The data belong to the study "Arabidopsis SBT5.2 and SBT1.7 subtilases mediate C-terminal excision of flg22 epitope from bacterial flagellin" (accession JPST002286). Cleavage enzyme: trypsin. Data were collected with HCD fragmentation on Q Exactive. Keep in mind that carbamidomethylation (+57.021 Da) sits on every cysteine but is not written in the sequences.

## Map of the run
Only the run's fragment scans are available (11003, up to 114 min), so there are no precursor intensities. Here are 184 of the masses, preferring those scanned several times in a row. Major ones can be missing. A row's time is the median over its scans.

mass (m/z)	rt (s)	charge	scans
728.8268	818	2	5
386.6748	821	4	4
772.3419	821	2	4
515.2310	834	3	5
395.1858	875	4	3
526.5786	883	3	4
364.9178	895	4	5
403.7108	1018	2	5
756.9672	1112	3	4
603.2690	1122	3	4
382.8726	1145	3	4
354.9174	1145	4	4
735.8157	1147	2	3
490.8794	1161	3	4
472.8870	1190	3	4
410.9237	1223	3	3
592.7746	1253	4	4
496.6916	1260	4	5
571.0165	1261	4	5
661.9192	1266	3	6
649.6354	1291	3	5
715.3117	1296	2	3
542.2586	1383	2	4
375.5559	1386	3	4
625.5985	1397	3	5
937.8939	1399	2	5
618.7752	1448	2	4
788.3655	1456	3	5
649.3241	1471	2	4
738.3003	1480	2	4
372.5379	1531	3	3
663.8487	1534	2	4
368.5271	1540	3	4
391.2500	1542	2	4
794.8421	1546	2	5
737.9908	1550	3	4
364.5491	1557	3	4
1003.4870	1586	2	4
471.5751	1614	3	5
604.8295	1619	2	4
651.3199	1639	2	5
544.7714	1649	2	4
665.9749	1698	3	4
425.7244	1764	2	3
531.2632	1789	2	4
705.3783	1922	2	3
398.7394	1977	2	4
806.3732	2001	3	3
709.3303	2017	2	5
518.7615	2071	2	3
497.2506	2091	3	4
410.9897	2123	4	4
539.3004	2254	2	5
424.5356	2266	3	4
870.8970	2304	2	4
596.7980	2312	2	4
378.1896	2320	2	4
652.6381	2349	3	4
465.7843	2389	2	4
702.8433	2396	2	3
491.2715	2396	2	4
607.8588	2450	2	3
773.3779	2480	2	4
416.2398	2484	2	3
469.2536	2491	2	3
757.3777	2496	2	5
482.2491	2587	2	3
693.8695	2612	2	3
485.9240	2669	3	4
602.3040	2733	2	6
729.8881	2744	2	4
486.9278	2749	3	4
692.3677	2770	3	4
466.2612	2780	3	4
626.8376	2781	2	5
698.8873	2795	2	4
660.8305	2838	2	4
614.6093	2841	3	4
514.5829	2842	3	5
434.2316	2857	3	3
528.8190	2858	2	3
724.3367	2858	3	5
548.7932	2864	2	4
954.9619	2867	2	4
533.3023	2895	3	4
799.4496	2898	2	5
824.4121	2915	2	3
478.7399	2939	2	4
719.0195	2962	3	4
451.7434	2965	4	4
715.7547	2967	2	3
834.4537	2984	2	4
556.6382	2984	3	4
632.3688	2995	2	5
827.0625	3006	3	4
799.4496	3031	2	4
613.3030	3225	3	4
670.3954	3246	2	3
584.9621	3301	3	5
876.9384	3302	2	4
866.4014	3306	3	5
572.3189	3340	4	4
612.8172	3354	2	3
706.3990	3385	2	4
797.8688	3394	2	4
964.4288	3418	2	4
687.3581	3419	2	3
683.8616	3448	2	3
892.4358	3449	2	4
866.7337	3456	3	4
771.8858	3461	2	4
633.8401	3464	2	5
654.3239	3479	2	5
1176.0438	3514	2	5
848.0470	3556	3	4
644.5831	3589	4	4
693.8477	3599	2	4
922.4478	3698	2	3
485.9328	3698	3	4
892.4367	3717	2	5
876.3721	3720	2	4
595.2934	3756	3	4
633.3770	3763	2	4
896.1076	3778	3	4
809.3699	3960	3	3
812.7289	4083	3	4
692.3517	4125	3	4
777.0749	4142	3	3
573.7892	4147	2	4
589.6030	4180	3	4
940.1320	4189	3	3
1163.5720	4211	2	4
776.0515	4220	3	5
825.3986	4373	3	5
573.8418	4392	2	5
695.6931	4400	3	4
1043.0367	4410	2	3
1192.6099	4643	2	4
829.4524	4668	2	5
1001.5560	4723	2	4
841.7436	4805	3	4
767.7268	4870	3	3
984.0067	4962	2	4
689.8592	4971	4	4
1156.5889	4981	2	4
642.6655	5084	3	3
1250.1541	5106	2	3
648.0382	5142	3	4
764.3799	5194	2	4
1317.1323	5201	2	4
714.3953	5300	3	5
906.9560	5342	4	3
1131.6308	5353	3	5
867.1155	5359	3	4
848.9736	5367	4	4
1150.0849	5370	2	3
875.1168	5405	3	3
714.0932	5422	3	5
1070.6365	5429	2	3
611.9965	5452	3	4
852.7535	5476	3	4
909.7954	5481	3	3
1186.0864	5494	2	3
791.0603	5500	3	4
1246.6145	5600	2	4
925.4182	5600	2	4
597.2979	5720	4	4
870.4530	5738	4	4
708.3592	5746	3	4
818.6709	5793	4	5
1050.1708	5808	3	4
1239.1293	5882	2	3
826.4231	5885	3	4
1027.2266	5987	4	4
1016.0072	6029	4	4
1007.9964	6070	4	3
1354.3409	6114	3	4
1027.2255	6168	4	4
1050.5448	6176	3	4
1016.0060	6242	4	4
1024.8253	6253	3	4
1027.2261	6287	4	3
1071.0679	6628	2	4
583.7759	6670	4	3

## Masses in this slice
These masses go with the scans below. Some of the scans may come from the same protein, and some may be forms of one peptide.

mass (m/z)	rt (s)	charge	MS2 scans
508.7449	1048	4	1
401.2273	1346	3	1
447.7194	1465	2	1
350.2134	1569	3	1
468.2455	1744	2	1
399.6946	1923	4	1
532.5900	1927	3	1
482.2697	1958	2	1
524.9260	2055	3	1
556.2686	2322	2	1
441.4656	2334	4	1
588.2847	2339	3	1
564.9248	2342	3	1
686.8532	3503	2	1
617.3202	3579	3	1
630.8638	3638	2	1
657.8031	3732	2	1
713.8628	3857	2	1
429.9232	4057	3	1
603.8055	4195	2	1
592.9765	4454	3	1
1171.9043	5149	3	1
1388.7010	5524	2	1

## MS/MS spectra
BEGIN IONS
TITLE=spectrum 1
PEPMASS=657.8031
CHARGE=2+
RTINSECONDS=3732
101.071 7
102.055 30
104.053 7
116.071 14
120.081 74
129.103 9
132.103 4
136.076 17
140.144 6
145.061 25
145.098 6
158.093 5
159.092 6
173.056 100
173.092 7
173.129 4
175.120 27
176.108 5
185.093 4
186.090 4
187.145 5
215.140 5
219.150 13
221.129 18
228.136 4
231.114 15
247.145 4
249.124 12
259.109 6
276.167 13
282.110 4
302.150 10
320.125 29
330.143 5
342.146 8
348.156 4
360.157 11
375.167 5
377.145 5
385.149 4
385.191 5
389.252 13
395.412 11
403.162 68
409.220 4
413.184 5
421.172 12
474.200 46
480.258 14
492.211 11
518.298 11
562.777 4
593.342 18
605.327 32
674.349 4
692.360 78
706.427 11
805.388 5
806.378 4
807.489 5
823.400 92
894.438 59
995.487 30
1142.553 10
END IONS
Proposed peptide: unidentified

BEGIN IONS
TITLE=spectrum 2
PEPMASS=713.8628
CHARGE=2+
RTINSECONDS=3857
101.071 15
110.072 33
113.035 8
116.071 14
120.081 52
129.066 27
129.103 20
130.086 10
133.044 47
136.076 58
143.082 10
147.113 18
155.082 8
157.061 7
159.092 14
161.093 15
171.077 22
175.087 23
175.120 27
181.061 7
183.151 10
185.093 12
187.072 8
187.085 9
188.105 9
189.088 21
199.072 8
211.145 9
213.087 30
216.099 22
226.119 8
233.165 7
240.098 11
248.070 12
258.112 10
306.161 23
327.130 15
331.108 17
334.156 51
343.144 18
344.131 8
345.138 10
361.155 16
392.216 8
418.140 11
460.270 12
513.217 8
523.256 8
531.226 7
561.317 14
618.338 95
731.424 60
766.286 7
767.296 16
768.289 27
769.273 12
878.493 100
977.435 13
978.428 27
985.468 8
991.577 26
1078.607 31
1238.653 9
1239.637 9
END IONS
Proposed peptide: STCSLFLGTWVR
Reliability: 0.99
Competing matches: n/a
From: Protein PMR5 (PMR5, Q9LUZ6, Arabidopsis thaliana)
Explained peaks: 120.081 is imm(F), 133.044 is imm(C(cam)), 159.092 is imm(W), 161.093 is a2, 171.077 is b2-H2O, 175.120 is y1, 189.088 is b2, 248.070 is int CS, 331.108 is b3-H2O, 343.144 is int CSL-H2O, 361.155 is int CSL, 418.140 is b4-H2O, 460.270 is y3, 531.226 is b5-H2O, 561.317 is y4, 618.338 is y5, 731.424 is y6, 878.493 is y7, 991.577 is y8, 1078.607 is y9

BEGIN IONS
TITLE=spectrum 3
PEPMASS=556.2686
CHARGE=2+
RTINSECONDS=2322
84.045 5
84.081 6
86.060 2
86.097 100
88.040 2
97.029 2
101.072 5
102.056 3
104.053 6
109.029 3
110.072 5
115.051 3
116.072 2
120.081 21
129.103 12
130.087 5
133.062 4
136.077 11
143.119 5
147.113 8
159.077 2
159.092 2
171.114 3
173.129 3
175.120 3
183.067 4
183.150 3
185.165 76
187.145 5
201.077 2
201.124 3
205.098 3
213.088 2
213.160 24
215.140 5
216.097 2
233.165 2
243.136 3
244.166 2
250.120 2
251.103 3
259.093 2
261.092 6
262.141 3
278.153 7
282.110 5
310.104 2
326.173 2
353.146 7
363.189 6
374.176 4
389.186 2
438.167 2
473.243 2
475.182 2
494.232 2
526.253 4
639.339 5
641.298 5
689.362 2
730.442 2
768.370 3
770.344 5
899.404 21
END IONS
Proposed peptide: VLEEFSEMK
Reliability: 0.99
Competing matches: n/a
From: Alpha-L-fucosidase 1 (FUC1, Q8GW72, Arabidopsis thaliana)
Explained peaks: 84.045 is imm(E-H2O), 84.081 is imm(K-NH3), 86.097 is imm(L/I), 102.056 is imm(E), 104.053 is imm(M), 120.081 is imm(F), 129.103 is y1-H2O, 130.087 is y1-NH3, 147.113 is y1, 185.165 is a2, 213.160 is b2, 215.140 is int LE-CO, 243.136 is int LE, 259.093 is int EE, 261.092 is int EM, 278.153 is y2, 389.186 is y3-H2O, 494.232 is y4, 641.298 is y5, 770.344 is y6
Probable co-eluting peptide: IVMELYTDK/2 at m/z 556.29, with 262.141 is y2, 363.189 is y3, 473.243 is b4, 526.253 is y4, 639.339 is y5

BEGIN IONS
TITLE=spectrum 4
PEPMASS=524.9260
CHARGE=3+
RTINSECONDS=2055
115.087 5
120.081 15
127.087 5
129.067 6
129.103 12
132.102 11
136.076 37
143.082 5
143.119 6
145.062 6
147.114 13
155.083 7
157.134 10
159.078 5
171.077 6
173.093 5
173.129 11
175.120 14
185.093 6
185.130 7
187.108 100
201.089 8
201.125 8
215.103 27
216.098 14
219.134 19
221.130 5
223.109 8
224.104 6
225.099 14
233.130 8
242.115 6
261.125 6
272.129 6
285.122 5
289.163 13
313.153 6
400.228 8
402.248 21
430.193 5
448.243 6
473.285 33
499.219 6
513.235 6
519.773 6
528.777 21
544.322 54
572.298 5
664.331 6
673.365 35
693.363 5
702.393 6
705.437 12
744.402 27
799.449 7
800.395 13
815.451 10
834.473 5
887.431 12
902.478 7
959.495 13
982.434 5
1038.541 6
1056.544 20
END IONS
Proposed peptide: DVSGASPGSAAEAAINR
Reliability: 0.99
Competing matches: n/a
From: Uncharacterized protein (PSPTO_4047, Q87XX7, Pseudomonas syringae)
Explained peaks: 115.087 is int AA-CO, 127.087 is int PG-CO, 129.067 is int GA, 143.082 is int AA, 145.062 is int SG, 155.083 is int PG, 157.134 is int AI-CO, 159.078 is int AS, 173.093 is int AE-CO, 175.120 is y1, 185.093 is int SP, 185.130 is int AI, 187.108 is a2, 201.089 is int AE, 215.103 is b2, 216.098 is int SGA, 224.104 is int SPG-H2O, 242.115 is int SPG, 289.163 is y2, 313.153 is int GASP, 402.248 is y3, 430.193 is b5, 473.285 is y4, 499.219 is b6-H2O, 513.235 is int PGSAAE, 519.773 is y11-H2O++, 528.777 is y11++, 544.322 is y5, 572.298 is y12++, 673.365 is y6, 744.402 is y7, 902.478 is y9, 959.495 is y10, 1038.541 is y11-H2O, 1056.544 is y11

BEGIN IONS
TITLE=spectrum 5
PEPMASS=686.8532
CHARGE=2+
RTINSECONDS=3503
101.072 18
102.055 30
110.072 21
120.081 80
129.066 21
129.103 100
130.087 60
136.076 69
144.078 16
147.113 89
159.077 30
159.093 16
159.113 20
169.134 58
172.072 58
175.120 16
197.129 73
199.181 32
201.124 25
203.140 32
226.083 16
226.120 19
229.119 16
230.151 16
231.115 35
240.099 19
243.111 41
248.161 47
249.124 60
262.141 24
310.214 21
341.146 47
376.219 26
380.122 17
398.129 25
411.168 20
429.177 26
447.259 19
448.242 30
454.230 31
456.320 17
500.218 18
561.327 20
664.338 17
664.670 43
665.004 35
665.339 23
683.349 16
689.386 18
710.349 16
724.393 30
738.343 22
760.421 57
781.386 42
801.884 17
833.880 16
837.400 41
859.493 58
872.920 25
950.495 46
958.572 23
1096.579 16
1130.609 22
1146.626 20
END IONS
Proposed peptide: NGAGDVVAELASAAK
Reliability: 0.90
Competing matches: n/a
From: Alpha-L-fucosidase 1 (FUC1, Q8GW72, Arabidopsis thaliana)
Explained peaks: 102.055 is imm(E), 129.103 is y1-H2O, 130.087 is y1-NH3, 144.078 is a2, 147.113 is y1, 172.072 is b2, 201.124 is y2-NH3, 226.083 is b3-NH3, 243.111 is b3, 376.219 is y4, 398.129 is b5-NH3, 447.259 is y5, 689.386 is y7, 760.421 is y8, 859.493 is y9, 1130.609 is y12

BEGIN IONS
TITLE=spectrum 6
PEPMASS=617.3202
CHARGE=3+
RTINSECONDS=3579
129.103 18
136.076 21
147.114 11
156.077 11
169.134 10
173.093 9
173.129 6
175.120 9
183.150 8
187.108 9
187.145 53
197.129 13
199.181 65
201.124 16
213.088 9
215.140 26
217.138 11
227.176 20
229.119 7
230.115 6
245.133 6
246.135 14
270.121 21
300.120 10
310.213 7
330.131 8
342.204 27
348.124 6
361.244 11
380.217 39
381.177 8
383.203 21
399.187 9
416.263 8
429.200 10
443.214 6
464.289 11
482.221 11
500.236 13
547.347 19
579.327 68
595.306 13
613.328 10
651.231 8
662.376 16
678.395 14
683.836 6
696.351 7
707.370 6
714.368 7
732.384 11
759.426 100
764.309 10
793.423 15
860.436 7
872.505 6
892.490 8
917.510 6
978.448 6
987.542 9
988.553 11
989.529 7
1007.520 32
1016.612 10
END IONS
Proposed peptide: TILSSETMDIPDSVTIK
Reliability: 0.99
Competing matches: n/a
From: Large ribosomal subunit protein uL6z/uL6y (RPL9B, P49209, Arabidopsis thaliana)
Explained peaks: 129.103 is y1-H2O, 147.114 is y1, 187.145 is a2, 197.129 is b2-H2O, 215.140 is b2, 300.120 is int PDS, 310.213 is b3-H2O, 348.124 is int TMD, 361.244 is y3, 380.217 is y7++, 399.187 is int PDSV, 500.236 is int PDSVT, 547.347 is y5, 662.376 is y6, 714.368 is b7-H2O, 732.384 is b7, 759.426 is y7, 872.505 is y8, 978.448 is b9, 987.542 is y9, 988.553 is y9 isotope

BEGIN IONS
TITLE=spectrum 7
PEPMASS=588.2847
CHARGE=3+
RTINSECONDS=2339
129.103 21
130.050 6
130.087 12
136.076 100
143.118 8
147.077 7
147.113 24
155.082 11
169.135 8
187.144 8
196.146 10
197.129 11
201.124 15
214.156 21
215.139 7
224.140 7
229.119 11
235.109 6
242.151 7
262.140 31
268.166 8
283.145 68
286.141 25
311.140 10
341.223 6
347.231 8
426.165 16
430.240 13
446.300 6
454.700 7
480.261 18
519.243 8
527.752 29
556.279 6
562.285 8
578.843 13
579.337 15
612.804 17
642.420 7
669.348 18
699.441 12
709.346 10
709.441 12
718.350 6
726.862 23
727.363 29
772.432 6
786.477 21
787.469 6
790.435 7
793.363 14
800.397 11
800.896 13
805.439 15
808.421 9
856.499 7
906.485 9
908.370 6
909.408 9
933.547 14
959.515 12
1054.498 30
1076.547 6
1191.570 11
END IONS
Proposed peptide: YFDLGLPHRDATDDK
Reliability: 0.99
Competing matches: n/a
From: Cytosolic isocitrate dehydrogenase [NADP] (CICDH, Q9SRZ6, Arabidopsis thaliana) (or a close relative)
Explained peaks: 129.103 is y1-H2O, 130.087 is y1-NH3, 136.076 is imm(Y), 147.113 is y1, 201.124 is int DL-CO, 229.119 is int DL, 262.140 is y2, 268.166 is int GLP, 283.145 is a2, 286.141 is int DLG, 311.140 is b2, 426.165 is b3, 519.243 is y9-NH3++, 527.752 is y9++, 612.804 is y11++, 669.348 is y12++, 718.350 is y13-NH3++, 726.862 is y13++, 727.363 is y13++ isotope, 800.397 is y14++, 800.896 is y14++ isotope, 1054.498 is y9

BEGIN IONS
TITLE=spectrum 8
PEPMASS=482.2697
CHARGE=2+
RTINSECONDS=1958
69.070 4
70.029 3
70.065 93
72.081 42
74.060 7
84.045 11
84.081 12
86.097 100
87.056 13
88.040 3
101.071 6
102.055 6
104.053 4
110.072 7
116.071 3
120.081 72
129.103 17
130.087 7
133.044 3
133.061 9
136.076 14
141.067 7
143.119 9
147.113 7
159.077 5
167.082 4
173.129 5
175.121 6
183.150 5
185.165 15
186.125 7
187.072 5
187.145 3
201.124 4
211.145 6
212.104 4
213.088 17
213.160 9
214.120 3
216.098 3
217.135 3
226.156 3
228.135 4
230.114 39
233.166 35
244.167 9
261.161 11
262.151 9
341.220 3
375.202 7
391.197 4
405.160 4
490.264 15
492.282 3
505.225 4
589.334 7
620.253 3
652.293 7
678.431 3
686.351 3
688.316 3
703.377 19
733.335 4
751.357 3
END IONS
Proposed peptide: FLNVVESR
Reliability: 0.90
Competing matches: n/a
From: Alpha-L-fucosidase 1 (FUC1, Q8GW72, Arabidopsis thaliana)
Explained peaks: 72.081 is imm(V), 84.045 is imm(E-H2O), 86.097 is imm(L/I), 87.056 is imm(N), 102.055 is imm(E), 120.081 is imm(F), 175.121 is y1, 186.125 is int NV-CO, 214.120 is int NV, 228.135 is int LN, 233.166 is a2, 261.161 is b2, 262.151 is y2, 375.202 is b3, 391.197 is y3, 490.264 is y4, 589.334 is y5, 686.351 is y6-NH3, 703.377 is y6

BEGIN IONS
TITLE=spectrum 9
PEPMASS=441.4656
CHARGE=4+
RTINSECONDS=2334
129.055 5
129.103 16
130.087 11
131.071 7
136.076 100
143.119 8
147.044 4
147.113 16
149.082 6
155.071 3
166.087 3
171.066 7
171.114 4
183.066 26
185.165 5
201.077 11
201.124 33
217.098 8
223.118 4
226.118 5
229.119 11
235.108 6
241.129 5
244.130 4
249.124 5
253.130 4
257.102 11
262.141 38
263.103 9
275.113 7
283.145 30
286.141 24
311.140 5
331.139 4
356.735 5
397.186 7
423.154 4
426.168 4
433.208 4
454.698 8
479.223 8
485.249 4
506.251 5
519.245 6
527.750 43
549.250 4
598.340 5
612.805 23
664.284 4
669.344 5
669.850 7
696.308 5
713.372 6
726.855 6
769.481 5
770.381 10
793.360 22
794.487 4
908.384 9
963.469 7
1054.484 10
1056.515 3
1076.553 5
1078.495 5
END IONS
The same neutral mass as scan 7, in a different charge state and at about the same time. Recurring here: scan 7's b3, y1, y2, y9, y9++, y11++, y12++ and y13++.
Proposed peptide: YFDLGLPHRDATDDK
Reliability: 0.99
Competing matches: n/a
From: Cytosolic isocitrate dehydrogenase [NADP] (CICDH, Q9SRZ6, Arabidopsis thaliana) (or a close relative)
Explained peaks: 129.103 is y1-H2O, 130.087 is y1-NH3, 136.076 is imm(Y), 143.119 is int LG-CO, 147.113 is y1, 171.114 is int LG, 201.124 is int DL-CO, 229.119 is int DL, 235.108 is int FD-CO, 244.130 is y2-H2O, 262.141 is y2, 263.103 is int FD, 283.145 is a2, 286.141 is int DLG, 311.140 is b2, 426.168 is b3, 433.208 is int FDLG, 479.223 is y8++, 506.251 is int PHRD, 519.245 is y9-NH3++, 527.750 is y9++, 549.250 is y5, 612.805 is y11++, 664.284 is y6, 669.344 is y12++, 669.850 is y12++ isotope, 726.855 is y13++, 1054.484 is y9

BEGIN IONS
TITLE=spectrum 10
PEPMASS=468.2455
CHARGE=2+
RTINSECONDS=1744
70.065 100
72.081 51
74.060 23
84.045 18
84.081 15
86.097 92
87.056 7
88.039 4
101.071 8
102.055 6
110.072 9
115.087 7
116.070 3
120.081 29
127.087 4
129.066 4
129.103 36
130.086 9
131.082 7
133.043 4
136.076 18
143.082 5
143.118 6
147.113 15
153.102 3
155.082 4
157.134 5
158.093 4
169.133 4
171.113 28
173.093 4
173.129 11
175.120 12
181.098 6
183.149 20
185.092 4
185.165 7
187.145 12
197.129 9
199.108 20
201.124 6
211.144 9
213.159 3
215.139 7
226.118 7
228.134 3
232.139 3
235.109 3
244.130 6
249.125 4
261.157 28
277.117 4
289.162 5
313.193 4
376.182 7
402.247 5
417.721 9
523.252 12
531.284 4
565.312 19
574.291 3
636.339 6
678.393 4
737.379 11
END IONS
Proposed peptide: TPTLFDNK
Reliability: 0.99
Competing matches: n/a
From: Peroxidase 37 (PER37, Q9LDN9, Arabidopsis thaliana) (or a close relative)
Explained peaks: 70.065 is imm(P), 74.060 is a1, 84.081 is imm(K-NH3), 86.097 is imm(L/I), 87.056 is imm(N), 88.039 is imm(D), 120.081 is imm(F), 129.103 is y1-H2O, 130.086 is y1-NH3, 147.113 is y1, 171.113 is a2, 181.098 is b2-H2O, 187.145 is int TL-CO, 197.129 is int TL-H2O, 199.108 is b2, 215.139 is int TL, 244.130 is y2-NH3, 261.157 is y2, 376.182 is y3, 417.721 is y7++, 523.252 is y4, 574.291 is int PTLFD, 636.339 is y5, 737.379 is y6
Probable co-eluting peptide: ASPIYLGGR/2 at m/z 467.26, with 175.120 is y1, 232.139 is y2, 289.162 is y3, 402.247 is y4, 565.312 is y5, 678.393 is y6

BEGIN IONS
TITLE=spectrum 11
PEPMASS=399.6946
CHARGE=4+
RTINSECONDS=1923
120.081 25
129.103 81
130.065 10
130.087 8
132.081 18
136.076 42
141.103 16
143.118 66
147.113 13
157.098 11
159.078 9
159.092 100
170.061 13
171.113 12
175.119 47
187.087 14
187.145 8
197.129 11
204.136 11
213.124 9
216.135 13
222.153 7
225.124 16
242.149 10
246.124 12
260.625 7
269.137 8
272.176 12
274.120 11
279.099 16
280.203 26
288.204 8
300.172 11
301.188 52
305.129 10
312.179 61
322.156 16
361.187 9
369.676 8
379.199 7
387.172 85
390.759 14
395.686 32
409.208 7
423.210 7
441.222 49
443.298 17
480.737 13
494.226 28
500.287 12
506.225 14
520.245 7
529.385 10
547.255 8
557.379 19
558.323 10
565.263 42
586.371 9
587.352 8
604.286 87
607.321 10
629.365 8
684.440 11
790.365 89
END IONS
Proposed peptide: SKYDAAGIWYEHR
Reliability: 0.99
Competing matches: n/a
From: Cytosolic isocitrate dehydrogenase [NADP] (CICDH, Q9SRZ6, Arabidopsis thaliana)
Explained peaks: 136.076 is imm(Y), 143.118 is int GI-CO, 159.092 is imm(W), 171.113 is int GI, 175.119 is y1, 216.135 is b2, 242.149 is int AGI, 272.176 is int IW-CO, 279.099 is int YD, 300.172 is int IW, 312.179 is y2, 361.187 is b3-H2O, 379.199 is b3, 387.172 is y5-NH3++, 395.686 is y5++, 423.210 is y3-H2O, 441.222 is y3, 480.737 is y7++, 494.226 is b4, 547.255 is b5-H2O, 565.263 is b5, 604.286 is y4, 790.365 is y5

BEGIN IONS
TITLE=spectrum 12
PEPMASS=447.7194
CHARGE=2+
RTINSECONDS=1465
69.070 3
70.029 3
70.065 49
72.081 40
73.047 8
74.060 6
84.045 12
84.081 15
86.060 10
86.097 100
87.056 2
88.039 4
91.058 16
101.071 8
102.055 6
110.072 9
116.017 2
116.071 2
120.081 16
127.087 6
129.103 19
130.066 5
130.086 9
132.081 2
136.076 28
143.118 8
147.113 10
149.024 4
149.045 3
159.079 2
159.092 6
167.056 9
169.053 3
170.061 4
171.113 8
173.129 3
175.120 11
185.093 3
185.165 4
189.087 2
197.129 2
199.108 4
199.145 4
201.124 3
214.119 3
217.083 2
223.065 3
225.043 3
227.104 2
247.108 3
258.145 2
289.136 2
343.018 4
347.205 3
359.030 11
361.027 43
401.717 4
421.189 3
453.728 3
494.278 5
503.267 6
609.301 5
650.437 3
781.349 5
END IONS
Proposed peptide: LGDDFTAR
Reliability: 0.99
Competing matches: n/a
From: Serine carboxypeptidase-like 31 (SCPL31, O04084, Arabidopsis thaliana) (or a close relative)
Explained peaks: 74.060 is imm(T), 86.097 is imm(L/I), 88.039 is imm(D), 120.081 is imm(F), 143.118 is a2, 171.113 is b2, 175.120 is y1, 258.145 is a3, 347.205 is y3, 494.278 is y4, 609.301 is y5, 781.349 is y7

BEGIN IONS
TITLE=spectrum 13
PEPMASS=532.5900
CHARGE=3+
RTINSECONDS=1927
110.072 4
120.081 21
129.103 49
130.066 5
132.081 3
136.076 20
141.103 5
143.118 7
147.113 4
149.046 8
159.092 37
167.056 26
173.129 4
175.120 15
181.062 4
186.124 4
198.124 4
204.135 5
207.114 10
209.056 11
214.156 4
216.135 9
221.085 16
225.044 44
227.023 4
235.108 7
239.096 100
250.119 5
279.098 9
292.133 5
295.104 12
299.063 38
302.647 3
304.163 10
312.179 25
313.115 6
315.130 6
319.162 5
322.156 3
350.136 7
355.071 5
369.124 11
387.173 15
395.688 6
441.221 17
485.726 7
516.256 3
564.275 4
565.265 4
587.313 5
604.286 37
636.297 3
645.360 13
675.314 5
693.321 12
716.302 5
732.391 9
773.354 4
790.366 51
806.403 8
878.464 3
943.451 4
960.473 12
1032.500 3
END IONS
The same neutral mass as scan 11, at another charge and at about the same time. Shared peaks include that scan's b2, b5, y1, y2, y3, y4, y5 and y5++.
Proposed peptide: SKYDAAGIWYEHR
Reliability: 0.98
Competing matches: n/a
From: Cytosolic isocitrate dehydrogenase [NADP] (CICDH, Q9SRZ6, Arabidopsis thaliana)
Explained peaks: 110.072 is imm(H), 136.076 is imm(Y), 159.092 is imm(W), 175.120 is y1, 198.124 is b2-H2O, 216.135 is b2, 302.647 is y4++, 312.179 is y2, 315.130 is int DAAG, 350.136 is int YDA, 387.173 is y5-NH3++, 395.688 is y5++, 441.221 is y3, 516.256 is y8++, 565.265 is b5, 604.286 is y4, 636.297 is b6, 675.314 is b7-H2O, 693.321 is b7, 790.366 is y5, 806.403 is b8, 943.451 is y7-NH3, 960.473 is y7

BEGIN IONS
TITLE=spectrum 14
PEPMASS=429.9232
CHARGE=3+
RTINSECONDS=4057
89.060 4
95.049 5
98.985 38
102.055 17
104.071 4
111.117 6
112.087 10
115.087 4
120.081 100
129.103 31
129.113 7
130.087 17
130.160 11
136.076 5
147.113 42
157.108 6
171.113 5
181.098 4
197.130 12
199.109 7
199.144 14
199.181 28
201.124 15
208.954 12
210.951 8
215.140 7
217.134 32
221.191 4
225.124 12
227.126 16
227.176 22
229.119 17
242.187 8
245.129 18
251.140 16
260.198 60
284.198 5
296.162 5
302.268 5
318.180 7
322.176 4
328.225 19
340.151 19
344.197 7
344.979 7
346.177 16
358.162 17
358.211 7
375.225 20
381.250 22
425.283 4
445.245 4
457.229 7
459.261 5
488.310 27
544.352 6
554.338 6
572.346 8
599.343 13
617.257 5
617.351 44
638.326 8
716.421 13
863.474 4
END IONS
Proposed peptide: LITPFVELDIK
Reliability: 0.99
Competing matches: n/a
From: Cytosolic isocitrate dehydrogenase [NADP] (CICDH, Q9SRZ6, Arabidopsis thaliana)
Explained peaks: 102.055 is imm(E), 120.081 is imm(F), 129.103 is y1-H2O, 130.087 is y1-NH3, 147.113 is y1, 171.113 is int TP-CO, 181.098 is int TP-H2O, 197.130 is int IT-H2O, 199.109 is int TP, 199.181 is a2, 201.124 is int VE-CO, 215.140 is int IT, 217.134 is int PF-CO, 227.176 is b2, 229.119 is int VE, 242.187 is y2-H2O, 245.129 is int PF, 260.198 is y2, 328.225 is b3, 340.151 is int ELD-H2O, 344.197 is int PFV, 346.177 is int TPF, 358.162 is int ELD, 375.225 is y3, 445.245 is int TPFV, 457.229 is int VELD, 459.261 is int ITPF, 488.310 is y4, 544.352 is a5, 554.338 is b5-H2O, 572.346 is b5, 599.343 is y5-H2O, 617.351 is y5, 716.421 is y6

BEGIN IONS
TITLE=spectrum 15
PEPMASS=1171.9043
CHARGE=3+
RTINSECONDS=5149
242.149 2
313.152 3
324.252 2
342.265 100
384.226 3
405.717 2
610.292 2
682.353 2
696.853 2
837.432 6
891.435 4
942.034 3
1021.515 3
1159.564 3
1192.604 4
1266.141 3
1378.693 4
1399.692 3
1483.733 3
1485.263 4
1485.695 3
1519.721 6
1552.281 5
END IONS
Proposed peptide: unidentified

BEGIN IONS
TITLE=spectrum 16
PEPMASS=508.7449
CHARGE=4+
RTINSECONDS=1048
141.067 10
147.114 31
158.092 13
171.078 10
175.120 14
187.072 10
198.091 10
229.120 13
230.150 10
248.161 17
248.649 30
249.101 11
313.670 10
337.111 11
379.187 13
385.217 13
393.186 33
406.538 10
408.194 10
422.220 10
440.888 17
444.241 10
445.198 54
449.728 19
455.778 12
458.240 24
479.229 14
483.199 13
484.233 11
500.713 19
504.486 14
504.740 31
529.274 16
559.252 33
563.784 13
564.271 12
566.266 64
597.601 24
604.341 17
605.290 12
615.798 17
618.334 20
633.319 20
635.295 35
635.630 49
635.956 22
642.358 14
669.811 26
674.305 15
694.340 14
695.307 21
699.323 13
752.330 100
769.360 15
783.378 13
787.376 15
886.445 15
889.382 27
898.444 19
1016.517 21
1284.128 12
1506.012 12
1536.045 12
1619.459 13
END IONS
Proposed peptide: KLRDECIVEHGESACTK
Reliability: 0.99
Competing matches: n/a
From: Cytochrome c oxidase copper chaperone 1 (COX17-1, Q9LJQ9, Arabidopsis thaliana) (or a close relative)
Explained peaks: 147.114 is y1, 187.072 is int GE, 229.120 is int VE, 230.150 is y2-H2O, 248.161 is y2, 248.649 is b4-NH3++, 393.186 is b6-NH3++, 408.194 is y3, 445.198 is y8++, 449.728 is b7-NH3++, 458.240 is b7++, 479.229 is y4, 500.713 is y9-H2O++, 504.486 is parent-NH3++++, 504.740 is parent-NH3++++ isotope, 559.252 is y10++, 563.784 is b9-NH3++, 566.266 is y5, 597.601 is y15+++, 615.798 is y11++, 635.295 is y16+++, 635.630 is y16+++ isotope, 642.358 is b5, 695.307 is y6, 752.330 is y7, 889.382 is y8, 898.444 is b7-NH3

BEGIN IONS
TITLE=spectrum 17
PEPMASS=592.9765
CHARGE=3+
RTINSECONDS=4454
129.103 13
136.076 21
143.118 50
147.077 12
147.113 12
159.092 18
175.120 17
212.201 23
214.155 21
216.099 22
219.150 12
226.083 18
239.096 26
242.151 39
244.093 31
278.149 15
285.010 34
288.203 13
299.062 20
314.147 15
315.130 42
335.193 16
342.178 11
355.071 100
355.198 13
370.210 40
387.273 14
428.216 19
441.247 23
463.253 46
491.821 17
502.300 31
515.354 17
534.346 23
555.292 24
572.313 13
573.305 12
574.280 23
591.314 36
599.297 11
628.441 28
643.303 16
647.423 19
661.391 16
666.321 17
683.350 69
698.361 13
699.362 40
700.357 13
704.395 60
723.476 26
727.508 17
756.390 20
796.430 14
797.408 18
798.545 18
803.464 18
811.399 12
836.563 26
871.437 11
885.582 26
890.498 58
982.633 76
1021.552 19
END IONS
Proposed peptide: NEAISQLMSVIQGATSK
Reliability: 0.99
Competing matches: n/a
From: Large ribosomal subunit protein uL10 (rplJ, Q889Y0, Pseudomonas syringae)
Explained peaks: 129.103 is y1-H2O, 147.113 is y1, 216.099 is a2, 226.083 is b2-H2O, 244.093 is b2, 315.130 is b3, 335.193 is y3, 370.210 is int IQGA, 428.216 is b4, 463.253 is y5, 573.305 is y6-H2O, 574.280 is y6-NH3, 591.314 is y6, 643.303 is b6, 704.395 is y7, 756.390 is b7, 803.464 is y8, 890.498 is y9

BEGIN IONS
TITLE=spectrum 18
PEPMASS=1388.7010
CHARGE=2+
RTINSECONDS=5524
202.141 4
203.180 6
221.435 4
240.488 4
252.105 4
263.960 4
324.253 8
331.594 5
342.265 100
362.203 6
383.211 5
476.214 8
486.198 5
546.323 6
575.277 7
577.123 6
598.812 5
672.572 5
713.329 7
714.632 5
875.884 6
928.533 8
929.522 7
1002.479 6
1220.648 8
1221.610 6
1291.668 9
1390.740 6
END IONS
Proposed peptide: AFADAVPSWDNIVVAYEPVWAIGTGK
Reliability: 0.90
Competing matches: n/a
From: Triosephosphate isomerase, chloroplastic (TIM, Q9SKP6, Arabidopsis thaliana)
Explained peaks: 362.203 is y4, 383.211 is int PVW, 476.214 is b5, 486.198 is int PSWD, 546.323 is y6, 575.277 is b6, 713.329 is int PSWDNI, 928.533 is y9, 1220.648 is y11, 1291.668 is y12, 1390.740 is y13

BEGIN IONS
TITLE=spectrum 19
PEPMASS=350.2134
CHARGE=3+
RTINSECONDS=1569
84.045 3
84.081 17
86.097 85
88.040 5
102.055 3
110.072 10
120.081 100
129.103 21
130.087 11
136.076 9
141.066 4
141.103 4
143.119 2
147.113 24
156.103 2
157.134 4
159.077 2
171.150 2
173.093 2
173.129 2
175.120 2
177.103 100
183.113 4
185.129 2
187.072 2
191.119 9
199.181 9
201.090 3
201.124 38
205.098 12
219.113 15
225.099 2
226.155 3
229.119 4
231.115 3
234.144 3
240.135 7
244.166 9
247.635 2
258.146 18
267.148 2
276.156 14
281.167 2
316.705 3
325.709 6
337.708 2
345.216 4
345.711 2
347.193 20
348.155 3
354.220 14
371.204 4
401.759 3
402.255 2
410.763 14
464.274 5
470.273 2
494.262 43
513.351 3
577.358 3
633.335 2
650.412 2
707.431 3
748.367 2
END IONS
Proposed peptide: DLLGHRLPK
Reliability: 0.99
Competing matches: n/a
From: Beta-glucosidase 22 (BGLU22, Q9C8Y9, Arabidopsis thaliana)
Explained peaks: 84.081 is imm(K-NH3), 86.097 is imm(L/I), 88.040 is a1, 110.072 is imm(H), 129.103 is y1-H2O, 130.087 is y1-NH3, 147.113 is y1, 201.124 is a2, 226.155 is y2-H2O, 229.119 is b2, 244.166 is y2, 325.709 is y5++, 354.220 is y6++, 410.763 is y7++, 464.274 is int LGHR, 513.351 is y4, 650.412 is y5, 707.431 is y6

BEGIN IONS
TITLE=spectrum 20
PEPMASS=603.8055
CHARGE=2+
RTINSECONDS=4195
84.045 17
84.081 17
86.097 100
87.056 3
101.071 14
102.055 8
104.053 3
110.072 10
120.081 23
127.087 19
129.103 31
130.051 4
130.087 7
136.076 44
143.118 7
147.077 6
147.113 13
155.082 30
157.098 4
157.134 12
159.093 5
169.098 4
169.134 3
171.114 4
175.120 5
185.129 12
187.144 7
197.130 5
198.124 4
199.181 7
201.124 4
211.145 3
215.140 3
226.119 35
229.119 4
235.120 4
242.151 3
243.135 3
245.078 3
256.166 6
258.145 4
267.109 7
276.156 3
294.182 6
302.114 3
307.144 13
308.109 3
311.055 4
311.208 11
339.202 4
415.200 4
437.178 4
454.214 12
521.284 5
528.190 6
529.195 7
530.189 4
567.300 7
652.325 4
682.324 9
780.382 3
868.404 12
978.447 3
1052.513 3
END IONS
Proposed peptide: GPALWDIFCK
Reliability: 0.90
Competing matches: n/a
From: Beta-glucosidase 22 (BGLU22, Q9C8Y9, Arabidopsis thaliana)
Explained peaks: 84.081 is imm(K-NH3), 86.097 is imm(L/I), 120.081 is imm(F), 127.087 is a2, 129.103 is y1-H2O, 130.087 is y1-NH3, 147.113 is y1, 155.082 is b2, 157.134 is int AL-CO, 159.093 is imm(W), 169.098 is int PA, 185.129 is int AL, 198.124 is a3, 201.124 is int DI-CO, 226.119 is b3, 229.119 is int DI, 302.114 is int WD, 307.144 is y2, 308.109 is int FC, 311.208 is a4, 339.202 is b4, 415.200 is int LWD, 454.214 is y3, 567.300 is y4, 682.324 is y5, 868.404 is y6

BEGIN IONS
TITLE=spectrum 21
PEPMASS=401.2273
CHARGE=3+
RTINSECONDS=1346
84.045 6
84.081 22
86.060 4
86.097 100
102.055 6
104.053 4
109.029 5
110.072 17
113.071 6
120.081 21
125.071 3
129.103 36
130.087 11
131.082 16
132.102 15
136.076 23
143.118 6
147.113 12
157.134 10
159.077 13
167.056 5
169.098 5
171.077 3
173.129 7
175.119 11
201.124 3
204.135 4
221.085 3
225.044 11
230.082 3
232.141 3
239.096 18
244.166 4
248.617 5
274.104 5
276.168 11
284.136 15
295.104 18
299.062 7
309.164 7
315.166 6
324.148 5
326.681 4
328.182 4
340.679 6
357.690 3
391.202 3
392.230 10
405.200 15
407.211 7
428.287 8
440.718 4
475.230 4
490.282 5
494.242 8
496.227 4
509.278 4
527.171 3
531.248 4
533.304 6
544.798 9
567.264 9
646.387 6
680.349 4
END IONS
Proposed peptide: IASFHLETRK
Reliability: 0.99
Competing matches: n/a
From: Alpha-L-fucosidase 1 (FUC1, Q8GW72, Arabidopsis thaliana)
Explained peaks: 84.045 is imm(E-H2O), 84.081 is imm(K-NH3), 86.097 is imm(L/I), 102.055 is imm(E), 110.072 is imm(H), 120.081 is imm(F), 129.103 is y1-H2O, 130.087 is y1-NH3, 147.113 is y1, 157.134 is a2, 244.166 is a3, 392.230 is y6++, 509.278 is y8++, 533.304 is y4, 544.798 is y9++, 646.387 is y5

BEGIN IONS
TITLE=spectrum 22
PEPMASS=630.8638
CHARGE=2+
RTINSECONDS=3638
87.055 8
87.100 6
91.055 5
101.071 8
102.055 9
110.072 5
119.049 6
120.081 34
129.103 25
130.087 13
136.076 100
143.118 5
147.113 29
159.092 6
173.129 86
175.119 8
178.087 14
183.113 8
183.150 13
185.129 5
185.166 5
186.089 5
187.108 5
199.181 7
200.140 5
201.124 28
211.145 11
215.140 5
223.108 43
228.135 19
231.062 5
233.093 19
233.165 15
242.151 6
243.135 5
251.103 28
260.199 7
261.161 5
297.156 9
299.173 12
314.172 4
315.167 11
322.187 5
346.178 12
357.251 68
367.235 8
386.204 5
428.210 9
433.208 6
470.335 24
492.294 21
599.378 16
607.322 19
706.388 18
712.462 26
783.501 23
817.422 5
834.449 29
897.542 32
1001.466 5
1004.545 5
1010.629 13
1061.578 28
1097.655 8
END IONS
Proposed peptide: YSLNALELPIK
Reliability: 0.99
Competing matches: n/a
From: Serine carboxypeptidase-like 31 (SCPL31, O04084, Arabidopsis thaliana)
Explained peaks: 87.055 is imm(N), 102.055 is imm(E), 129.103 is y1-H2O, 130.087 is y1-NH3, 136.076 is imm(Y), 147.113 is y1, 183.150 is int LP-CO, 185.129 is int AL, 186.089 is int NA, 200.140 is int LN-CO, 211.145 is int LP, 215.140 is int LE-CO, 223.108 is a2, 228.135 is int LN, 233.093 is b2-H2O, 243.135 is int LE, 251.103 is b2, 260.199 is y2, 299.173 is int LNA, 314.172 is int ALE, 346.178 is b3-H2O, 357.251 is y3, 386.204 is int SLNA, 470.335 is y4, 599.378 is y5, 712.462 is y6, 783.501 is y7, 897.542 is y8, 1010.629 is y9, 1097.655 is y10
Probable co-eluting peptide: SIGGIQVDGLFR/2 at m/z 631.35, with 175.119 is y1, 201.124 is b2, 315.167 is b4, 322.187 is y2, 492.294 is y4, 607.322 is y5, 706.388 is y6, 834.449 is y7, 1061.578 is y10

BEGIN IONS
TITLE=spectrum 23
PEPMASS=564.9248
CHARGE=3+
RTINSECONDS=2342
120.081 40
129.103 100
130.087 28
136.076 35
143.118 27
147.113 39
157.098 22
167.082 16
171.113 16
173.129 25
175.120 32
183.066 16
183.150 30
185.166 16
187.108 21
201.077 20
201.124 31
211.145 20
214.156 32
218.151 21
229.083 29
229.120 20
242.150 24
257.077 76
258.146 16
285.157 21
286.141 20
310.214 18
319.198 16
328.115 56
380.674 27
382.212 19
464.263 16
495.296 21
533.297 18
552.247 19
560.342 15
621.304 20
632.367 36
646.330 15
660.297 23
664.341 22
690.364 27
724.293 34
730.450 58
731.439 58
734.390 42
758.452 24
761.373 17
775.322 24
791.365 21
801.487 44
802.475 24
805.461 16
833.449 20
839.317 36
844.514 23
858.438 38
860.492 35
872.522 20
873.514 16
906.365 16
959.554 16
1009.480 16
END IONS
Proposed peptide: VANPIVEMDGDEM(+15.99)TR
Reliability: 0.90
Competing matches: n/a
From: Cytosolic isocitrate dehydrogenase [NADP] (CICDH, Q9SRZ6, Arabidopsis thaliana)
Explained peaks: 143.118 is a2, 171.113 is b2, 175.120 is y1, 285.157 is b3, 382.212 is b4, 495.296 is b5, 552.247 is y4, 660.297 is y6-CH4SO, 724.293 is y6, 775.322 is y7-CH4SO, 839.317 is y7, 906.365 is y8-CH4SO, 1009.480 is b10-NH3

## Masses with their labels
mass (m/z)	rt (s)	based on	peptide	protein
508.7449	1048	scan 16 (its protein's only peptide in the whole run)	KLRDECIVEHGESACTK	COX17-1 (or a close relative) (rests on one peptide)
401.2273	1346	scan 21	IASFHLETRK	FUC1
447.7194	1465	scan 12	LGDDFTAR	SCPL31 (or a close relative)
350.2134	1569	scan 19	DLLGHRLPK	BGLU22
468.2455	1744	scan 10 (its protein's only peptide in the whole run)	TPTLFDNK	PER37 (or a close relative) (rests on one peptide)
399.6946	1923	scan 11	SKYDAAGIWYEHR	CICDH
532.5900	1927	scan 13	SKYDAAGIWYEHR	CICDH
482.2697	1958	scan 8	FLNVVESR	FUC1
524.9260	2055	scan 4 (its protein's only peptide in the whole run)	DVSGASPGSAAEAAINR	Uncharacterized protein (Q87XX7) (rests on one peptide)
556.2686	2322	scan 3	VLEEFSEMK	FUC1
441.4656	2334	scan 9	YFDLGLPHRDATDDK	CICDH (or a close relative)
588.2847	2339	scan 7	YFDLGLPHRDATDDK	CICDH (or a close relative)
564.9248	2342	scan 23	VANPIVEMDGDEM(+15.99)TR	CICDH
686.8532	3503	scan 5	NGAGDVVAELASAAK	FUC1
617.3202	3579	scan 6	TILSSETMDIPDSVTIK	RPL9B
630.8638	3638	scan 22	YSLNALELPIK	SCPL31
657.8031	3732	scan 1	unlabelled	-
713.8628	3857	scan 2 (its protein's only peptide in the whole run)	STCSLFLGTWVR	PMR5 (rests on one peptide)
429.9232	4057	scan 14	LITPFVELDIK	CICDH
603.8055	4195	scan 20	GPALWDIFCK	BGLU22
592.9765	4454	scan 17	NEAISQLMSVIQGATSK	rplJ
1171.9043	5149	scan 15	unlabelled	-
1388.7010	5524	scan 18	AFADAVPSWDNIVVAYEPVWAIGTGK	TIM

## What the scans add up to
- Scans 3, 5, 8 and 21: 4 peptides of Alpha-L-fucosidase 1 (FUC1, Q8GW72, Arabidopsis thaliana). These scans cover residues 127-141, 332-340, 417-426 and 449-456 of its 506 residues.
- Scans 7, 9, 11, 13, 14 and 23: 4 peptides of Cytosolic isocitrate dehydrogenase [NADP] (CICDH, Q9SRZ6, Arabidopsis thaliana). These scans cover residues 8-22, 32-57 and 237-249 of its 410 residues. 1 of the peptides could also come from a close relative.
- Scans 12 and 22: 2 peptides of Serine carboxypeptidase-like 31 (SCPL31, O04084, Arabidopsis thaliana). These scans cover residues 164-171 and 423-433 of its 492 residues. 1 of the peptides could also come from a close relative.
- Scans 19 and 20: 2 peptides of Beta-glucosidase 22 (BGLU22, Q9C8Y9, Arabidopsis thaliana). These scans cover residues 66-75 and 317-325 of its 524 residues.